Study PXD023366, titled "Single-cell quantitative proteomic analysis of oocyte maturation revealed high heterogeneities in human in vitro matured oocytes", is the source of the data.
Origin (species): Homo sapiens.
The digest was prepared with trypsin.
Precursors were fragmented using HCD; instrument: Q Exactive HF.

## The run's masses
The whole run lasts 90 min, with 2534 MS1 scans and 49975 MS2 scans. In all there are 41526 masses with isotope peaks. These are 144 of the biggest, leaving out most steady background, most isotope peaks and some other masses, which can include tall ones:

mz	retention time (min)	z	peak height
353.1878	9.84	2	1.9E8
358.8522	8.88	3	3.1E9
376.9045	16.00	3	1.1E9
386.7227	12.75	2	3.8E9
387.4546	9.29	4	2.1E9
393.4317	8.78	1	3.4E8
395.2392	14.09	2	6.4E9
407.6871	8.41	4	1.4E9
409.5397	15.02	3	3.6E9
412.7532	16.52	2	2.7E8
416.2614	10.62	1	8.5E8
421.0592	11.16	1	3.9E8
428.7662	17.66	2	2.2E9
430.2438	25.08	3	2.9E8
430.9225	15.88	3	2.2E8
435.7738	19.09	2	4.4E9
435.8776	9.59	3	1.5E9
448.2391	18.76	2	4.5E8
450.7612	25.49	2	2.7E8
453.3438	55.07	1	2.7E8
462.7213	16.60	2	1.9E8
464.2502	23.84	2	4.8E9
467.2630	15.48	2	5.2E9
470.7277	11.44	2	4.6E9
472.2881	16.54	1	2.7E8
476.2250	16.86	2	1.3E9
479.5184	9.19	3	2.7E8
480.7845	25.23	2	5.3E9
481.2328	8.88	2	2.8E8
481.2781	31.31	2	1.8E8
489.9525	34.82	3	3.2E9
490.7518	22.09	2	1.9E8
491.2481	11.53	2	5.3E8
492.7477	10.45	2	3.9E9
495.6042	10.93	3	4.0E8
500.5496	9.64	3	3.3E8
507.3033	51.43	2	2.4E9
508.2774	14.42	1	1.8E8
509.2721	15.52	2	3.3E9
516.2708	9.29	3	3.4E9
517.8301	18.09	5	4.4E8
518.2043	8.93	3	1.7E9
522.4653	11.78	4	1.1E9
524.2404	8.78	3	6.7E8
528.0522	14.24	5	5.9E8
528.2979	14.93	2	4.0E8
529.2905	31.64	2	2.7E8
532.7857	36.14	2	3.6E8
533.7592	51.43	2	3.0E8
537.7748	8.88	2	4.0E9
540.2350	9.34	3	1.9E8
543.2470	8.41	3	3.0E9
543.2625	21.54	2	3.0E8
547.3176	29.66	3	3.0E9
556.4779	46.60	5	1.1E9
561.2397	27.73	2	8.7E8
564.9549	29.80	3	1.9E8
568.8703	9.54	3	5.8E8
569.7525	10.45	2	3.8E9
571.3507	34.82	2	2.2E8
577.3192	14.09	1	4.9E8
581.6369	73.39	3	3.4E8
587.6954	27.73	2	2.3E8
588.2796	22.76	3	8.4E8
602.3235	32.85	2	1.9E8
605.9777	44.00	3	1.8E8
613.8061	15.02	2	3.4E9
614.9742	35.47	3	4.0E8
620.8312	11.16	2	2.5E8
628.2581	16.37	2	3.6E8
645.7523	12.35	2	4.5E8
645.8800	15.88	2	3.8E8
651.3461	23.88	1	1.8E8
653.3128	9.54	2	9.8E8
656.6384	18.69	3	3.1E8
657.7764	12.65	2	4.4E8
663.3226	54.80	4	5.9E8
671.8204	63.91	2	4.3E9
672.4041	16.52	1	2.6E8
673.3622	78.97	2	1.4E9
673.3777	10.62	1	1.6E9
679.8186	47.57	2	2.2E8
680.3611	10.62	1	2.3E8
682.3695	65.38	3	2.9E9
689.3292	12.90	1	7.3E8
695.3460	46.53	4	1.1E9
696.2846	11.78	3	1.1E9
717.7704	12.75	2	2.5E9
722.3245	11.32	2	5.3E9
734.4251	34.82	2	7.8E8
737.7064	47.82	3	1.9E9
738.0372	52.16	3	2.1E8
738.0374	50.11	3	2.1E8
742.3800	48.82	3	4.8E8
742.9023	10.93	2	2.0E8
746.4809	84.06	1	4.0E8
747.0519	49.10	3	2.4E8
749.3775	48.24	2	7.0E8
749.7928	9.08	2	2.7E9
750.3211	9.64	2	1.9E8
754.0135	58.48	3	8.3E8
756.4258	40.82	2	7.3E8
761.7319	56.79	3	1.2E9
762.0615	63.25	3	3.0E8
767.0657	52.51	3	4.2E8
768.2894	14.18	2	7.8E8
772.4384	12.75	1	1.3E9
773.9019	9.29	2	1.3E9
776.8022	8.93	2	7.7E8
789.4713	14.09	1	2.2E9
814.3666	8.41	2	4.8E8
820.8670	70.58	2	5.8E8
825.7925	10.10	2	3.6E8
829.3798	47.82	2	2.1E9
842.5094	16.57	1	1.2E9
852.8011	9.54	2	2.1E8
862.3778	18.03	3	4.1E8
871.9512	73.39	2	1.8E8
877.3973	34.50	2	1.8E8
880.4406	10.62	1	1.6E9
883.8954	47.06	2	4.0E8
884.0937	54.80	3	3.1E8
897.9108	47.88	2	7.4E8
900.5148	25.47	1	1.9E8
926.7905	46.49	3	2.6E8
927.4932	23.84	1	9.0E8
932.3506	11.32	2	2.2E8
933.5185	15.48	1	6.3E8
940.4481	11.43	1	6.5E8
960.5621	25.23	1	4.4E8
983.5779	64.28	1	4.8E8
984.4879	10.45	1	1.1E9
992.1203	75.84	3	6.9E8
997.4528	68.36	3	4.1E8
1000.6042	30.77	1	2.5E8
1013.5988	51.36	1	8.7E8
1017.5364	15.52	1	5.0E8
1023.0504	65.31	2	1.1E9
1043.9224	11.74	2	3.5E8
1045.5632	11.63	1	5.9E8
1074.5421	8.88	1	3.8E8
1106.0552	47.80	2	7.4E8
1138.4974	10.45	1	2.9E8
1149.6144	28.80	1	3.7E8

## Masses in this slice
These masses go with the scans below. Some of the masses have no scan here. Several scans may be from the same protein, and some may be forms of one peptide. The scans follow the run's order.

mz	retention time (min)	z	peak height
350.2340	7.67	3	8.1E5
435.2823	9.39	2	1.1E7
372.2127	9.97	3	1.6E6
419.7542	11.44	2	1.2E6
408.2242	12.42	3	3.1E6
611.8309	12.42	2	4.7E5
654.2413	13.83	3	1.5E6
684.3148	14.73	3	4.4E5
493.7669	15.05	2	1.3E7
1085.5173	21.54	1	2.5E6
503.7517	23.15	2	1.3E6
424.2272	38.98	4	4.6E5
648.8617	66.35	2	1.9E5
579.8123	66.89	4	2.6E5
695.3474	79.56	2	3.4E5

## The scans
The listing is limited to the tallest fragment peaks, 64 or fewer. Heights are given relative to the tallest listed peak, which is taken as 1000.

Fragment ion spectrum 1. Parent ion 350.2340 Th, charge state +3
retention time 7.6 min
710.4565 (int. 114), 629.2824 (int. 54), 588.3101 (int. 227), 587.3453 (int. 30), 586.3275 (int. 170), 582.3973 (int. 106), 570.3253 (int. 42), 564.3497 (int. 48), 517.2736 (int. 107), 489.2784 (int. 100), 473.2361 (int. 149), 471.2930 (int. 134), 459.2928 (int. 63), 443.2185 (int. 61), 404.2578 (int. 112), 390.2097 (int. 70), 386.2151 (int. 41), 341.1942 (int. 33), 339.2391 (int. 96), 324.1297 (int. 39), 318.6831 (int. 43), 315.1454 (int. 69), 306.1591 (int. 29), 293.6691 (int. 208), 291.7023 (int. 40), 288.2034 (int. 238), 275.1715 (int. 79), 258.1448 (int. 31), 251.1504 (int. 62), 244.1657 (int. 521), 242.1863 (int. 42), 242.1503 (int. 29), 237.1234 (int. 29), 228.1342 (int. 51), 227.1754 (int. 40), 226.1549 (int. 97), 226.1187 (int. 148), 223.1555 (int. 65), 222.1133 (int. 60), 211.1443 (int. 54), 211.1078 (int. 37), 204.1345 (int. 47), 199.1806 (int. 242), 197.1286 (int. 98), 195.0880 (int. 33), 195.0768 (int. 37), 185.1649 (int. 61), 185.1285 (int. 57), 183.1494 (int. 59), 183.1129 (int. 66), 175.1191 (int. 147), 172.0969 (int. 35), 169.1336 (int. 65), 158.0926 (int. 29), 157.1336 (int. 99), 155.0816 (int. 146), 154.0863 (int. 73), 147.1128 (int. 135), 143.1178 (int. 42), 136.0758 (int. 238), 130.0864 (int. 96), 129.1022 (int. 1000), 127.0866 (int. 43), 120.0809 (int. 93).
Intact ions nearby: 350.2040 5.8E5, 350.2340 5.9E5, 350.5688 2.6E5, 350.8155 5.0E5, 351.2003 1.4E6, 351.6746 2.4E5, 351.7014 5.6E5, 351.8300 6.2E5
Assignment: LKPGAPLKPK
P(correct): 0.99
Other candidates: -
Source protein: Filamin-B (FLNB, O75369)
Fragment ions: 129.10 [y1-H2O], 130.09 [y1-NH3], 147.11 [y1], 226.15 [y2-H2O], 242.19 [b2], 244.17 [y2], 291.70 [y5^2+], 339.24 [b3], 404.26 [y8^2+], 564.35 [b6], 582.40 [y5], 710.46 [y7]

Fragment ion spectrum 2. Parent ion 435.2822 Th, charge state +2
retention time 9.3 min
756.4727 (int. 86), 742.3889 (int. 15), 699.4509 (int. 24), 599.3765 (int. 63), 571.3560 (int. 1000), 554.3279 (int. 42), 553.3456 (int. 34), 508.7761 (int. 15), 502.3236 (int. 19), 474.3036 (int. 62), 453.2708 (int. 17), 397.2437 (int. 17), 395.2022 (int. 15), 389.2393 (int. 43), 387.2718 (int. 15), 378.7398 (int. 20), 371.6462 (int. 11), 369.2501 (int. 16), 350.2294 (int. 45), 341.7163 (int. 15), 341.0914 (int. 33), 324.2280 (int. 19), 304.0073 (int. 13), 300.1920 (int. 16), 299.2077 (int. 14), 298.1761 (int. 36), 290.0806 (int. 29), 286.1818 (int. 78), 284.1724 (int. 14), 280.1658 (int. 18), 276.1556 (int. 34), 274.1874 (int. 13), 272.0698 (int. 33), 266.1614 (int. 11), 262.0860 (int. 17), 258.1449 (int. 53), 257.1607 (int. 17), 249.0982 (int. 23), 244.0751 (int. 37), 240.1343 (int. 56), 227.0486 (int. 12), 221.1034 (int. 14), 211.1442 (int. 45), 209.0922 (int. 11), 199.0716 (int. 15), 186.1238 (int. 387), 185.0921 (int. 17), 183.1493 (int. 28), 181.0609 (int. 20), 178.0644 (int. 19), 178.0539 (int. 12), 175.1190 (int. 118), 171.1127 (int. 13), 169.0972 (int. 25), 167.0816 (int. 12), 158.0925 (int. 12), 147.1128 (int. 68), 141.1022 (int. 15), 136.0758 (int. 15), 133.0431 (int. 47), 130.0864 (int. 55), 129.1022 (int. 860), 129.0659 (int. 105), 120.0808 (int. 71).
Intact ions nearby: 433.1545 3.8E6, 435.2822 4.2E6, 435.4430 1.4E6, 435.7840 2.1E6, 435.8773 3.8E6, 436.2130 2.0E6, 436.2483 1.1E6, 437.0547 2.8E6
Assignment: LGKPSLVR
P(correct): 0.99
Other candidates: -
Source protein: ATPase family AAA domain-containing protein 3C (ATAD3C, Q5T2N8) (or a close relative)
Fragment ions: 158.09 [y1-NH3], 171.11 [b2], 175.12 [y1], 257.16 [y2-NH3], 274.19 [y2], 280.17 [int. PSL-H2O], 286.18 [y5^2+], 298.18 [int. PSL], 299.21 [b3], 300.19 [int. SLV], 341.72 [y6-NH3^2+], 350.23 [y6^2+], 378.74 [y7^2+], 387.27 [y3], 397.24 [int. PSLV], 474.30 [y4], 553.35 [y5-H2O], 554.33 [y5-NH3], 571.36 [y5], 699.45 [y6], 756.47 [y7]

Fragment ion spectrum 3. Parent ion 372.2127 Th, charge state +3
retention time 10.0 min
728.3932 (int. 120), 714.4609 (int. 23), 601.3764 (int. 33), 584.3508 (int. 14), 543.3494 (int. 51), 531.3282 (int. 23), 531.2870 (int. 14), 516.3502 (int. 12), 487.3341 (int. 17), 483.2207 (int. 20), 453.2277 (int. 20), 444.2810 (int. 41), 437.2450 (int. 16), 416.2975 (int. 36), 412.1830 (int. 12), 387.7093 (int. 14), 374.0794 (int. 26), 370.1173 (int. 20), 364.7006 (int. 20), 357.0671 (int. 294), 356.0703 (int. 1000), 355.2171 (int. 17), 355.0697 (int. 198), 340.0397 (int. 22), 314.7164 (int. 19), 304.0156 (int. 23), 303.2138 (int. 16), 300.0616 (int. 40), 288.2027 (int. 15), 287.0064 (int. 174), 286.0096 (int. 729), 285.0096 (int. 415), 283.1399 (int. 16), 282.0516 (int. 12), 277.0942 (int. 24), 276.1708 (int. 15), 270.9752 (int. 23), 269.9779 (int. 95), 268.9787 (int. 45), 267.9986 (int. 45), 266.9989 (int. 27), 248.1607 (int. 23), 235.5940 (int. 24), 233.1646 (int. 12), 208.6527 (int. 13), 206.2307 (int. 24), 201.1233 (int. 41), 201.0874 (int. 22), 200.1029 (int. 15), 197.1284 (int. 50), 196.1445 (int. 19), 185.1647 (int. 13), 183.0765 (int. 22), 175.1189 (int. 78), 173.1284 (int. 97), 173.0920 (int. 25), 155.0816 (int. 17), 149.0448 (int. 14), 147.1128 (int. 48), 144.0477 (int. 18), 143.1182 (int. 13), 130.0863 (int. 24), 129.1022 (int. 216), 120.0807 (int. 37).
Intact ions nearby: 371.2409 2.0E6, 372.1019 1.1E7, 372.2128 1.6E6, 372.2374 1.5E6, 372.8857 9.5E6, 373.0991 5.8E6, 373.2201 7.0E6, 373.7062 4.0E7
Assignment: QLVNEDLRK
P(correct): 0.90
Other candidates: -
Source protein: ATPase family AAA domain-containing protein 3C (ATAD3C, Q5T2N8)
Fragment ions: 129.10 [y1-H2O], 130.09 [y1-NH3], 147.11 [y1], 208.65 [y3^2+], 303.21 [y2], 387.71 [y6^2+], 416.30 [y3], 437.25 [y7^2+], 531.33 [y4]

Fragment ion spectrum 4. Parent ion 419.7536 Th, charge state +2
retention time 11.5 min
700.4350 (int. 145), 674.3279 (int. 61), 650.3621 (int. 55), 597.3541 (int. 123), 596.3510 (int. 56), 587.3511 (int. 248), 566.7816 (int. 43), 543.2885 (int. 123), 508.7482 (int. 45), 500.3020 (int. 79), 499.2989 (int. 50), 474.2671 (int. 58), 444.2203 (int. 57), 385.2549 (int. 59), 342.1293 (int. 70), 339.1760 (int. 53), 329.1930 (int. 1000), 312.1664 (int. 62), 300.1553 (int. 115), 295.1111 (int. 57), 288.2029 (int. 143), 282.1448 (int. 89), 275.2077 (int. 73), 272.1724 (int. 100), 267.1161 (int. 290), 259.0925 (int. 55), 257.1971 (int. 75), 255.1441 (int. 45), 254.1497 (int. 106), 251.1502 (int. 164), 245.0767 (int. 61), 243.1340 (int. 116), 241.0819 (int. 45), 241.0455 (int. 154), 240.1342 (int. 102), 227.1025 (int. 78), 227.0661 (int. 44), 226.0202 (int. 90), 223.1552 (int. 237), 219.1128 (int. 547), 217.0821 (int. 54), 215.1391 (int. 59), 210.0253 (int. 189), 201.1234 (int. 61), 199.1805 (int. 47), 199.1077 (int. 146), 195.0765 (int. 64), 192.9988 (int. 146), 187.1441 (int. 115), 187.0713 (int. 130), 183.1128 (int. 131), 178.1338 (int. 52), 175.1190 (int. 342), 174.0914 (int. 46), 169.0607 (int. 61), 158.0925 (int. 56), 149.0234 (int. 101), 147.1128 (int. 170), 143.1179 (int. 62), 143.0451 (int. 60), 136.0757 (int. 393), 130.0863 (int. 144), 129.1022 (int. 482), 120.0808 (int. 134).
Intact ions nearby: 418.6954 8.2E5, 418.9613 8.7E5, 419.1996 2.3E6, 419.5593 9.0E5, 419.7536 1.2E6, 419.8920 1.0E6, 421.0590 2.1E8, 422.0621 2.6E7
Assignment: HLLGEIR with an M+1 precursor
P(correct): 0.98
Other candidates: -
Source protein: Protein Spindly (SPDL1, Q96EA4)
Fragment ions: 158.09 [y1-NH3], 175.12 [y1], 223.16 [a2], 251.15 [b2], 288.20 [y2], 474.27 [y4], 587.35 [y5], 700.44 [y6]

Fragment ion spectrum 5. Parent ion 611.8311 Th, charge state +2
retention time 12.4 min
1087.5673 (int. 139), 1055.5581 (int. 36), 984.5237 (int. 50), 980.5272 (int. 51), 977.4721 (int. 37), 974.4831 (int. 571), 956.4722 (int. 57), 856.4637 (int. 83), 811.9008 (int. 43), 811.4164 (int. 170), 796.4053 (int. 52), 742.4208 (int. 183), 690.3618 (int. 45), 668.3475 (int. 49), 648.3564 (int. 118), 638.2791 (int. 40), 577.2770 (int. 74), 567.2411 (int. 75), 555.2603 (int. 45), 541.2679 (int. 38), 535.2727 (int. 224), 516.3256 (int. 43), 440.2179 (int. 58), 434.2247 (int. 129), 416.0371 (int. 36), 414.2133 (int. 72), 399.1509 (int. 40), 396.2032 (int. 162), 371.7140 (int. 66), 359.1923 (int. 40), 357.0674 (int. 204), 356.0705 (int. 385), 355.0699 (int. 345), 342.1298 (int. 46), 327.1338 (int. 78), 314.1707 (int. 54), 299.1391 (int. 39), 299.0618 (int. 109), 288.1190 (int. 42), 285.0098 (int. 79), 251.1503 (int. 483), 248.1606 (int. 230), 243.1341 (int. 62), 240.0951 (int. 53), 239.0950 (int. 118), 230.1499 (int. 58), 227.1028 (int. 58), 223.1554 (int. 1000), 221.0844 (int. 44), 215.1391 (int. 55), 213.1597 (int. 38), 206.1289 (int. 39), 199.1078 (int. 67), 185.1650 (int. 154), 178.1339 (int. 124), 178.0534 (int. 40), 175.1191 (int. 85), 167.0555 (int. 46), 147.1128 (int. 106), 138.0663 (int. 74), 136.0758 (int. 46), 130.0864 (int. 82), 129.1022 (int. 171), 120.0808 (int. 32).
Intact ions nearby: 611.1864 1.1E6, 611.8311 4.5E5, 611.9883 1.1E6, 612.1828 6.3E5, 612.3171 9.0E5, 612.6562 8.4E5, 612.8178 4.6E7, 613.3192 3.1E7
Assignment: IEALQLHENR
P(correct): 0.90
Other candidates: -
Source protein: Importin subunit alpha-8 (KPNA7, A9QM74)
Fragment ions: 175.12 [y1], 215.14 [a2], 243.13 [b2], 314.17 [b3], 555.26 [y4], 668.35 [y5], 796.41 [y6], 980.53 [y8]
Likely also present: VIPEDGPAAQNPENVKR, 3+, precursor 611.99. Ions: 213.16 [b2], 516.33 [y4], 742.42 [y6], 856.46 [y7], 984.52 [y8], 1055.56 [y9]

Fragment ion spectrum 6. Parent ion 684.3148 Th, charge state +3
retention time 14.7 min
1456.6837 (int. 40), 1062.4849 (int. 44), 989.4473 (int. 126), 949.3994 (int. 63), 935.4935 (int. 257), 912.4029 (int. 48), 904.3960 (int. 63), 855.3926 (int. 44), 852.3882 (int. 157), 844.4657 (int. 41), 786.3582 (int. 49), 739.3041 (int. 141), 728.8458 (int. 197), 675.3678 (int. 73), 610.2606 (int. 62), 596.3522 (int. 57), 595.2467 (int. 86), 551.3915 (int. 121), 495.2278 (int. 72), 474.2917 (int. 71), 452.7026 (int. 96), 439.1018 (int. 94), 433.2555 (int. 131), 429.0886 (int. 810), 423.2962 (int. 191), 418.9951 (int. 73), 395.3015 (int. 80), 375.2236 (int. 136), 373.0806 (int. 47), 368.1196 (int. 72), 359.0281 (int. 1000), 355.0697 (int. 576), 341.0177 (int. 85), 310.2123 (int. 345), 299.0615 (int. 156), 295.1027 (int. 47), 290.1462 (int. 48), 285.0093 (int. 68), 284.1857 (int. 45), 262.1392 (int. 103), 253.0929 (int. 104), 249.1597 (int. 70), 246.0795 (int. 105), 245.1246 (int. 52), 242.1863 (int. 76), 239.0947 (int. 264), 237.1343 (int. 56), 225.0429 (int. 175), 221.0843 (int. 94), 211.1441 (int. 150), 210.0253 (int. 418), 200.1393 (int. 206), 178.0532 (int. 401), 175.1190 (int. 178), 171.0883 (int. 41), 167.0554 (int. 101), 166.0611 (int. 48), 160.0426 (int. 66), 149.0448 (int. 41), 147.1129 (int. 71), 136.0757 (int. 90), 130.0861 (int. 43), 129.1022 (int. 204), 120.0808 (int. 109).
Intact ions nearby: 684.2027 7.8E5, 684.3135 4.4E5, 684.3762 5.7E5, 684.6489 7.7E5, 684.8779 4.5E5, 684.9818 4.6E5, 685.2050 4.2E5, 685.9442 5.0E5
Assignment: NIDHDPQEIHLEC(cam)STSR
P(correct): 0.99
Other candidates: -
Source protein: Oocyte-secreted protein 2 (OOSP2, Q86WS3)
Fragment ions: 175.12 [y1], 200.14 [a2], 245.12 [y2-NH3], 495.23 [y8^2+], 595.25 [b5], 610.26 [y5], 728.85 [y12^2+], 739.30 [y6], 786.36 [y13^2+], 852.39 [y7], 912.40 [y15^2+], 949.40 [b8], 989.45 [y8], 1062.48 [b9], 1456.68 [y12]

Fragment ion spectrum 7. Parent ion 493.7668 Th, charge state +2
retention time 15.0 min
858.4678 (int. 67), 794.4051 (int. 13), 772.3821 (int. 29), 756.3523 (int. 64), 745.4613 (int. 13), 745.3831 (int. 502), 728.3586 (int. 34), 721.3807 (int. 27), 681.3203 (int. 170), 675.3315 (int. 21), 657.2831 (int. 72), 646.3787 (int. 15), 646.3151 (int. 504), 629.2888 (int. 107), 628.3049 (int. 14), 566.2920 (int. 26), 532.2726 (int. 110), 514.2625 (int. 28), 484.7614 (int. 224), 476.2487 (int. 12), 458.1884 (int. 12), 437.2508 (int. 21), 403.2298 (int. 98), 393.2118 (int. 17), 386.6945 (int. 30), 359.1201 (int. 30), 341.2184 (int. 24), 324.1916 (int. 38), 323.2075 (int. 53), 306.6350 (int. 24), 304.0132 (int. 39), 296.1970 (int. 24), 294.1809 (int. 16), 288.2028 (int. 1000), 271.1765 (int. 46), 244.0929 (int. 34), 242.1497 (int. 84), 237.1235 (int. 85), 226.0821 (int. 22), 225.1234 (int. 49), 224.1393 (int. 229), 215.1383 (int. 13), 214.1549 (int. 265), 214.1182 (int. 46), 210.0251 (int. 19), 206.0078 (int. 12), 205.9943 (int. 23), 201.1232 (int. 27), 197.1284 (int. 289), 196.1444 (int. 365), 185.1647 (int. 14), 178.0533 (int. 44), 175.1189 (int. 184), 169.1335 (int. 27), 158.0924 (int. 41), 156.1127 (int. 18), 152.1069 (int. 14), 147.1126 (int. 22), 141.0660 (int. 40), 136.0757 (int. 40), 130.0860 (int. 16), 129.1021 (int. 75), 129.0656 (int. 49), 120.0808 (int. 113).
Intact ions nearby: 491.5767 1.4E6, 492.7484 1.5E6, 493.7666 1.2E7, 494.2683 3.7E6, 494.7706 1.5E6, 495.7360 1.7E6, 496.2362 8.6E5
Compared with scan 3, the neutral mass is about 128.10 Da lighter. Moved by the same mass: that scan's y2 to 175.12 (y1 here), y3 to 288.20 (y2 here), y4 to 403.23 (y3 here).
Assignment: QLVNEDLR
P(correct): 0.99
Other candidates: -
Source protein: ATPase family AAA domain-containing protein 3C (ATAD3C, Q5T2N8)
Fragment ions: 158.09 [y1-NH3], 175.12 [y1], 214.12 [int. VN], 214.15 [a2], 224.14 [b2-H2O], 225.12 [b2-NH3], 226.08 [int. NE-H2O], 242.15 [b2], 244.09 [int. NE], 271.18 [y2-NH3], 288.20 [y2], 323.21 [b3-H2O], 324.19 [b3-NH3], 341.22 [b3], 359.12 [int. NED], 403.23 [y3], 437.25 [b4-H2O], 458.19 [int. VNED], 484.76 [precursor-H2O^2+], 514.26 [y4-H2O], 532.27 [y4], 566.29 [b5-H2O], 628.30 [y5-H2O], 629.29 [y5-NH3], 646.32 [y5], 681.32 [b6-H2O], 728.36 [y6-NH3], 745.38 [y6], 794.41 [b7-H2O], 858.47 [y7]

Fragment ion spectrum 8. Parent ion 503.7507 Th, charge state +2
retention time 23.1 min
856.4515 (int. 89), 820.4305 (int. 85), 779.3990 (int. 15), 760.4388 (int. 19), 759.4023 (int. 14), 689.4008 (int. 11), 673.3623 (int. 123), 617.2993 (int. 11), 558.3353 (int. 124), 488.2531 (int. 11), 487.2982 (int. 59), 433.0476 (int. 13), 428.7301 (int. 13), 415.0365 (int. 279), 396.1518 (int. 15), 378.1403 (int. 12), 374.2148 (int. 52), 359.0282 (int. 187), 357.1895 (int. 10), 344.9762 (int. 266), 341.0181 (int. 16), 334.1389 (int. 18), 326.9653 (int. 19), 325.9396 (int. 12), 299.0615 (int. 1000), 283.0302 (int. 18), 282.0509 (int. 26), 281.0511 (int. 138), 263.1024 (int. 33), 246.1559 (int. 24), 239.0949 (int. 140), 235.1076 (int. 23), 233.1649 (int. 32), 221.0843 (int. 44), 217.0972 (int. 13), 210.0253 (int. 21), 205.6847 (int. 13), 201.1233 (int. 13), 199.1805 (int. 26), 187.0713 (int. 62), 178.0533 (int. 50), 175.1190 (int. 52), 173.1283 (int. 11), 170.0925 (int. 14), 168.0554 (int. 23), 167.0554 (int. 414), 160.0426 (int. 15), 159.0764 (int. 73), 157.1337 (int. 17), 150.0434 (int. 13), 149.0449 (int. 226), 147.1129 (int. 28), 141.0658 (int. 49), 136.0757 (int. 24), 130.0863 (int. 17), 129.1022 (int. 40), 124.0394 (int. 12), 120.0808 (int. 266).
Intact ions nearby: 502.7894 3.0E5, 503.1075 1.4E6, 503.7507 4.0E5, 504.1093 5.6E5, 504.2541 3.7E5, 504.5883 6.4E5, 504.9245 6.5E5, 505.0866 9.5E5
Assignment: GEFDALQAR
P(correct): 0.99
Other candidates: -
Source protein: Endoplasmic reticulum metallopeptidase 1 (ERMP1, Q7Z2K6)
Fragment ions: 120.08 [Imm-F], 159.08 [a2], 175.12 [y1], 187.07 [b2], 246.16 [y2], 334.14 [b3], 357.19 [y3-NH3], 374.21 [y3], 487.30 [y4], 558.34 [y5], 673.36 [y6], 820.43 [y7]

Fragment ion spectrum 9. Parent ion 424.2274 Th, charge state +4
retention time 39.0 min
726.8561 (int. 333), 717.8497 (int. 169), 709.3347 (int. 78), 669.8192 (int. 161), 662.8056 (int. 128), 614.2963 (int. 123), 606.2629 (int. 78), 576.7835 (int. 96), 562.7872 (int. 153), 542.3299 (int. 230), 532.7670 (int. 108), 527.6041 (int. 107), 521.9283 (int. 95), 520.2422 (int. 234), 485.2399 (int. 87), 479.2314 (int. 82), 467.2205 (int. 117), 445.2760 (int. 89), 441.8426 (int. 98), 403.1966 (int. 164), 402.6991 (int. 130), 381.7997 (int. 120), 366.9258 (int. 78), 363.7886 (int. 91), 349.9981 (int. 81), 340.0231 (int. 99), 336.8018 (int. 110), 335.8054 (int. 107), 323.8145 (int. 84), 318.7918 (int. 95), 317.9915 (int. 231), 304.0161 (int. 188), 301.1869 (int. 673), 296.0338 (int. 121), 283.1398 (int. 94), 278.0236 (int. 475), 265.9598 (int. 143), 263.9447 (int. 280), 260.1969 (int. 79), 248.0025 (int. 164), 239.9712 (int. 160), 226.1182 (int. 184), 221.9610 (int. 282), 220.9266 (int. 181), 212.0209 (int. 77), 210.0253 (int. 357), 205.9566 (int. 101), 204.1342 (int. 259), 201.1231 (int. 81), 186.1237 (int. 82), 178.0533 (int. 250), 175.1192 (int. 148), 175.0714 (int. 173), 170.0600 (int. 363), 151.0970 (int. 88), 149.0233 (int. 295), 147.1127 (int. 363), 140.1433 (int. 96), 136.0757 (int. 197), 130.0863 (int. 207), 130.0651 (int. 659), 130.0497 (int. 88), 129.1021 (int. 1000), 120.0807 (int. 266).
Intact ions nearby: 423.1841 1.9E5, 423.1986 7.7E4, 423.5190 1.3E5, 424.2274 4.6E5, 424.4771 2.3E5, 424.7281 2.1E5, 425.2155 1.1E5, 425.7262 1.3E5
Assignment: LKPQYLEELPGQLK with a calcium ion in place of two protons (+37.947 Da); the site is not settled
P(correct): 0.90
Other candidates: -
Source protein: Glutathione S-transferase Mu 3 (GSTM3, P21266)
Fragment ions: 129.10 [y1-H2O], 130.09 [y1-NH3], 136.08 [Imm-Y], 147.11 [y1], 260.20 [y2], 283.14 [int. PGQ], 402.70 [y7-H2O^2+], 445.28 [y4], 467.22 [y8-H2O^2+], 520.24 [b8^2+], 527.60 [y13^3+], 532.77 [y9^2+], 542.33 [y5], 576.78 [b9^2+], 614.30 [y10^2+], 669.82 [y11-NH3^2+], 709.33 [b12-NH3^2+], 717.85 [b12^2+], 726.86 [y12^2+]

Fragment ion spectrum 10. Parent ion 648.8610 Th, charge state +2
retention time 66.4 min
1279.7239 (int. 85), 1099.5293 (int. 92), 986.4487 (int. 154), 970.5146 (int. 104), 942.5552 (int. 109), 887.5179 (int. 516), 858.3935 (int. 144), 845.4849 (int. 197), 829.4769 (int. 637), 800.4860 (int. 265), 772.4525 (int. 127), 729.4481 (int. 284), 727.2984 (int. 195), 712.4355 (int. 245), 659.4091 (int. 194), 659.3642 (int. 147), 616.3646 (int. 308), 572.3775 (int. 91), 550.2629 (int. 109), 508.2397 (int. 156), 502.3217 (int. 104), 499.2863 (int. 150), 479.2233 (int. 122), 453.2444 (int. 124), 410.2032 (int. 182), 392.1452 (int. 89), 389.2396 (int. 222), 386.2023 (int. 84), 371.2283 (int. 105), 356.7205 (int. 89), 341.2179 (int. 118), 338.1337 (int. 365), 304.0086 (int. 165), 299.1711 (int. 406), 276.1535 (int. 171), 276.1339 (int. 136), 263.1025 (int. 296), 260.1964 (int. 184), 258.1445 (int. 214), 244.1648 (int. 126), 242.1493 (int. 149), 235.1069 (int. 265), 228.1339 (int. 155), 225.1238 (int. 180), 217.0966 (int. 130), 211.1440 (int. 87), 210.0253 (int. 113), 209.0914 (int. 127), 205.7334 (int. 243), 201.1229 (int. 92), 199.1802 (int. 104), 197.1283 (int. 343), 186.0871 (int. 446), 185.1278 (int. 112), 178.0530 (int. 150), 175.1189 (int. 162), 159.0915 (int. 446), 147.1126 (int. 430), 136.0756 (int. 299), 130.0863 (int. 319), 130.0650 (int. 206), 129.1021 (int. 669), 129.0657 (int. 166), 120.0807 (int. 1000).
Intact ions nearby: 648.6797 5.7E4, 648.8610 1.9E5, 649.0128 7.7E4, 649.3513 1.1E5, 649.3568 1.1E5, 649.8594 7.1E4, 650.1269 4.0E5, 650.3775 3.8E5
Assignment: (pyro)-QIGQSALNIIEK
P(correct): 0.99
Other candidates: -
Source protein: Importin subunit alpha-8 (KPNA7, A9QM74)
Fragment ions: 129.10 [y1-H2O], 130.09 [y1-NH3], 147.11 [y1], 197.13 [a2], 225.12 [b2], 258.14 [y2-H2O], 276.15 [y2], 299.17 [int. IGQ], 341.22 [int. LNI], 371.23 [y3-H2O], 386.20 [int. IGQS], 389.24 [y3], 410.20 [b4], 479.22 [b5-H2O], 499.29 [y9-H2O^2+], 502.32 [y4], 550.26 [b6-H2O], 616.36 [y5], 729.45 [y6], 800.49 [y7], 887.52 [y8]

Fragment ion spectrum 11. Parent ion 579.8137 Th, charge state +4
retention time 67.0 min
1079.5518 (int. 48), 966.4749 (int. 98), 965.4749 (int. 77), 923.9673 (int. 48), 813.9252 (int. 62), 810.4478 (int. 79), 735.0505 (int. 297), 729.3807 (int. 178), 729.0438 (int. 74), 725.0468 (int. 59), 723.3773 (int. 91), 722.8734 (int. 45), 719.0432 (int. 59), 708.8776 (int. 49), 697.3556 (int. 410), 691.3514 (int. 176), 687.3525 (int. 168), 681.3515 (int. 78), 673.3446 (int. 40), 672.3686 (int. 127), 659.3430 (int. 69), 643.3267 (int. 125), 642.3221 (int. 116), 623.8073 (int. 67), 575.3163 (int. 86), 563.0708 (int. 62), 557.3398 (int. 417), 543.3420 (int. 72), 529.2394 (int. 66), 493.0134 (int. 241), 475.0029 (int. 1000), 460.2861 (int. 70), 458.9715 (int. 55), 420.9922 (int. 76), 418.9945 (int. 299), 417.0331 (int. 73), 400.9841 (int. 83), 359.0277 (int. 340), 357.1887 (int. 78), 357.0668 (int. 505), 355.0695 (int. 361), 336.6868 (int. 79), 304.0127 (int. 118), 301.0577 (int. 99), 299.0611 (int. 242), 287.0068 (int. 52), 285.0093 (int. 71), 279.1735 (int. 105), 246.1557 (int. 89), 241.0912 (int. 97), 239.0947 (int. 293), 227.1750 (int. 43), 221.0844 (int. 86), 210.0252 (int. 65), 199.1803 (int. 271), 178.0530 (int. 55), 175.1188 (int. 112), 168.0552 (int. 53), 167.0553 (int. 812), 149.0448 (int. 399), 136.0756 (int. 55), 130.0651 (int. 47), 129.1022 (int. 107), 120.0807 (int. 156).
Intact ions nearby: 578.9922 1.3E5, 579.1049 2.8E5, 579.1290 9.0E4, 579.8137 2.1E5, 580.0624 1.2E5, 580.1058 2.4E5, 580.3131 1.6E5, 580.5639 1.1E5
Assignment: LLSRPQDVLEGVVLSPSLEAR with a potassium ion in place of a proton (+37.956 Da) (unlocalised)
P(correct): 0.90
Other candidates: -
Source protein: ATPase family AAA domain-containing protein 3C (ATAD3C, Q5T2N8) (or a close relative)
Fragment ions: 175.12 [y1], 199.18 [a2], 227.18 [b2], 246.16 [y2], 336.69 [y6^2+], 357.19 [y3-H2O], 575.32 [y5], 623.81 [b11^2+], 672.37 [y6], 673.34 [b12^2+], 697.36 [y19^3+], 722.87 [b13^2+], 735.05 [y20^3+], 810.45 [b7], 813.93 [b15-H2O^2+], 923.97 [y17^2+]

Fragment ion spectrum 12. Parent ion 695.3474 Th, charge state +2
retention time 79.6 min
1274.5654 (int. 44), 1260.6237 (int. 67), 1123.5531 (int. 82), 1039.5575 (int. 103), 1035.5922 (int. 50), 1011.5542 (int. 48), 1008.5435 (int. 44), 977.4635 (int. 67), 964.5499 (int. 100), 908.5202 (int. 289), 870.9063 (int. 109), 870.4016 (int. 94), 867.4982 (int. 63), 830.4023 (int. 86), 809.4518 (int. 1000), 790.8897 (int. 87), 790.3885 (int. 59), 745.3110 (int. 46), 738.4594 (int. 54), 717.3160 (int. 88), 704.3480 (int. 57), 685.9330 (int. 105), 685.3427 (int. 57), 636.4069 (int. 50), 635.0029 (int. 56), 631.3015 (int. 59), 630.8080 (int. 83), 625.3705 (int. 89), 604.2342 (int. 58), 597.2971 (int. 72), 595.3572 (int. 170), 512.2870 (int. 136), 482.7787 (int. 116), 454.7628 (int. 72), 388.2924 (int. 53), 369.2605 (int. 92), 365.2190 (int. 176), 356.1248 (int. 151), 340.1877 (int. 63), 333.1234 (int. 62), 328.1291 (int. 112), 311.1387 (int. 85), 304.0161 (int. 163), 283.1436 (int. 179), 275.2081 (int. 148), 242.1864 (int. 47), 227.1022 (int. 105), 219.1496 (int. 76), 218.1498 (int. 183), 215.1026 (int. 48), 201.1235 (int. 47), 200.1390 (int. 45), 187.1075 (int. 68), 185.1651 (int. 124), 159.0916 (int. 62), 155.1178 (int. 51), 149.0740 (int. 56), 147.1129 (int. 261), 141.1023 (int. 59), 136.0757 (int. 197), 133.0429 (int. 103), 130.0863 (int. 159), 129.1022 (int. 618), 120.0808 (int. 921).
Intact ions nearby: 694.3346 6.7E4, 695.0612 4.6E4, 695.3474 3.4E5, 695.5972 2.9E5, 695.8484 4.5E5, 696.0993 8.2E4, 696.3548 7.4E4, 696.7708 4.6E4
Assignment: no peptide assigned

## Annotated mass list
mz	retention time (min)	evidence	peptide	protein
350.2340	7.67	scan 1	LKPGAPLKPK	FLNB
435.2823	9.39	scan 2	LGKPSLVR	ATAD3C (or a close relative)
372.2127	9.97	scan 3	QLVNEDLRK	ATAD3C
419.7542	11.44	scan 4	HLLGEIR with an M+1 precursor	SPDL1
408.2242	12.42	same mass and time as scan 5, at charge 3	IEALQLHENR	KPNA7
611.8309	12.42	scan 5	IEALQLHENR	KPNA7
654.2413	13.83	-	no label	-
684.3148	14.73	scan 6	NIDHDPQEIHLEC(cam)STSR	OOSP2
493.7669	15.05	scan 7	QLVNEDLR	ATAD3C
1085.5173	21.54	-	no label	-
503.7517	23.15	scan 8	GEFDALQAR	ERMP1
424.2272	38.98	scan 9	LKPQYLEELPGQLK plus a calcium ion in place of two protons (+37.947 Da), site not determined	GSTM3
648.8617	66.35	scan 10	(pyro)-QIGQSALNIIEK	KPNA7
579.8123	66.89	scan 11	LLSRPQDVLEGVVLSPSLEAR, carrying a potassium ion in place of a proton (+37.956 Da) at an undetermined site	ATAD3C (or a close relative)
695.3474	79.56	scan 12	no label	-

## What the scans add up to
- Scans 2, 3, 7 and 11: 4 peptides of ATPase family AAA domain-containing protein 3C (ATAD3C, Q5T2N8). These scans cover residues 26-34, 103-110 and 132-152 of its 411 residues. 2 of the peptides could also come from a close relative.
- Scans 5 and 10: 2 peptides of Importin subunit alpha-8 (KPNA7, A9QM74). These scans cover residues 463-484 of its 516 residues.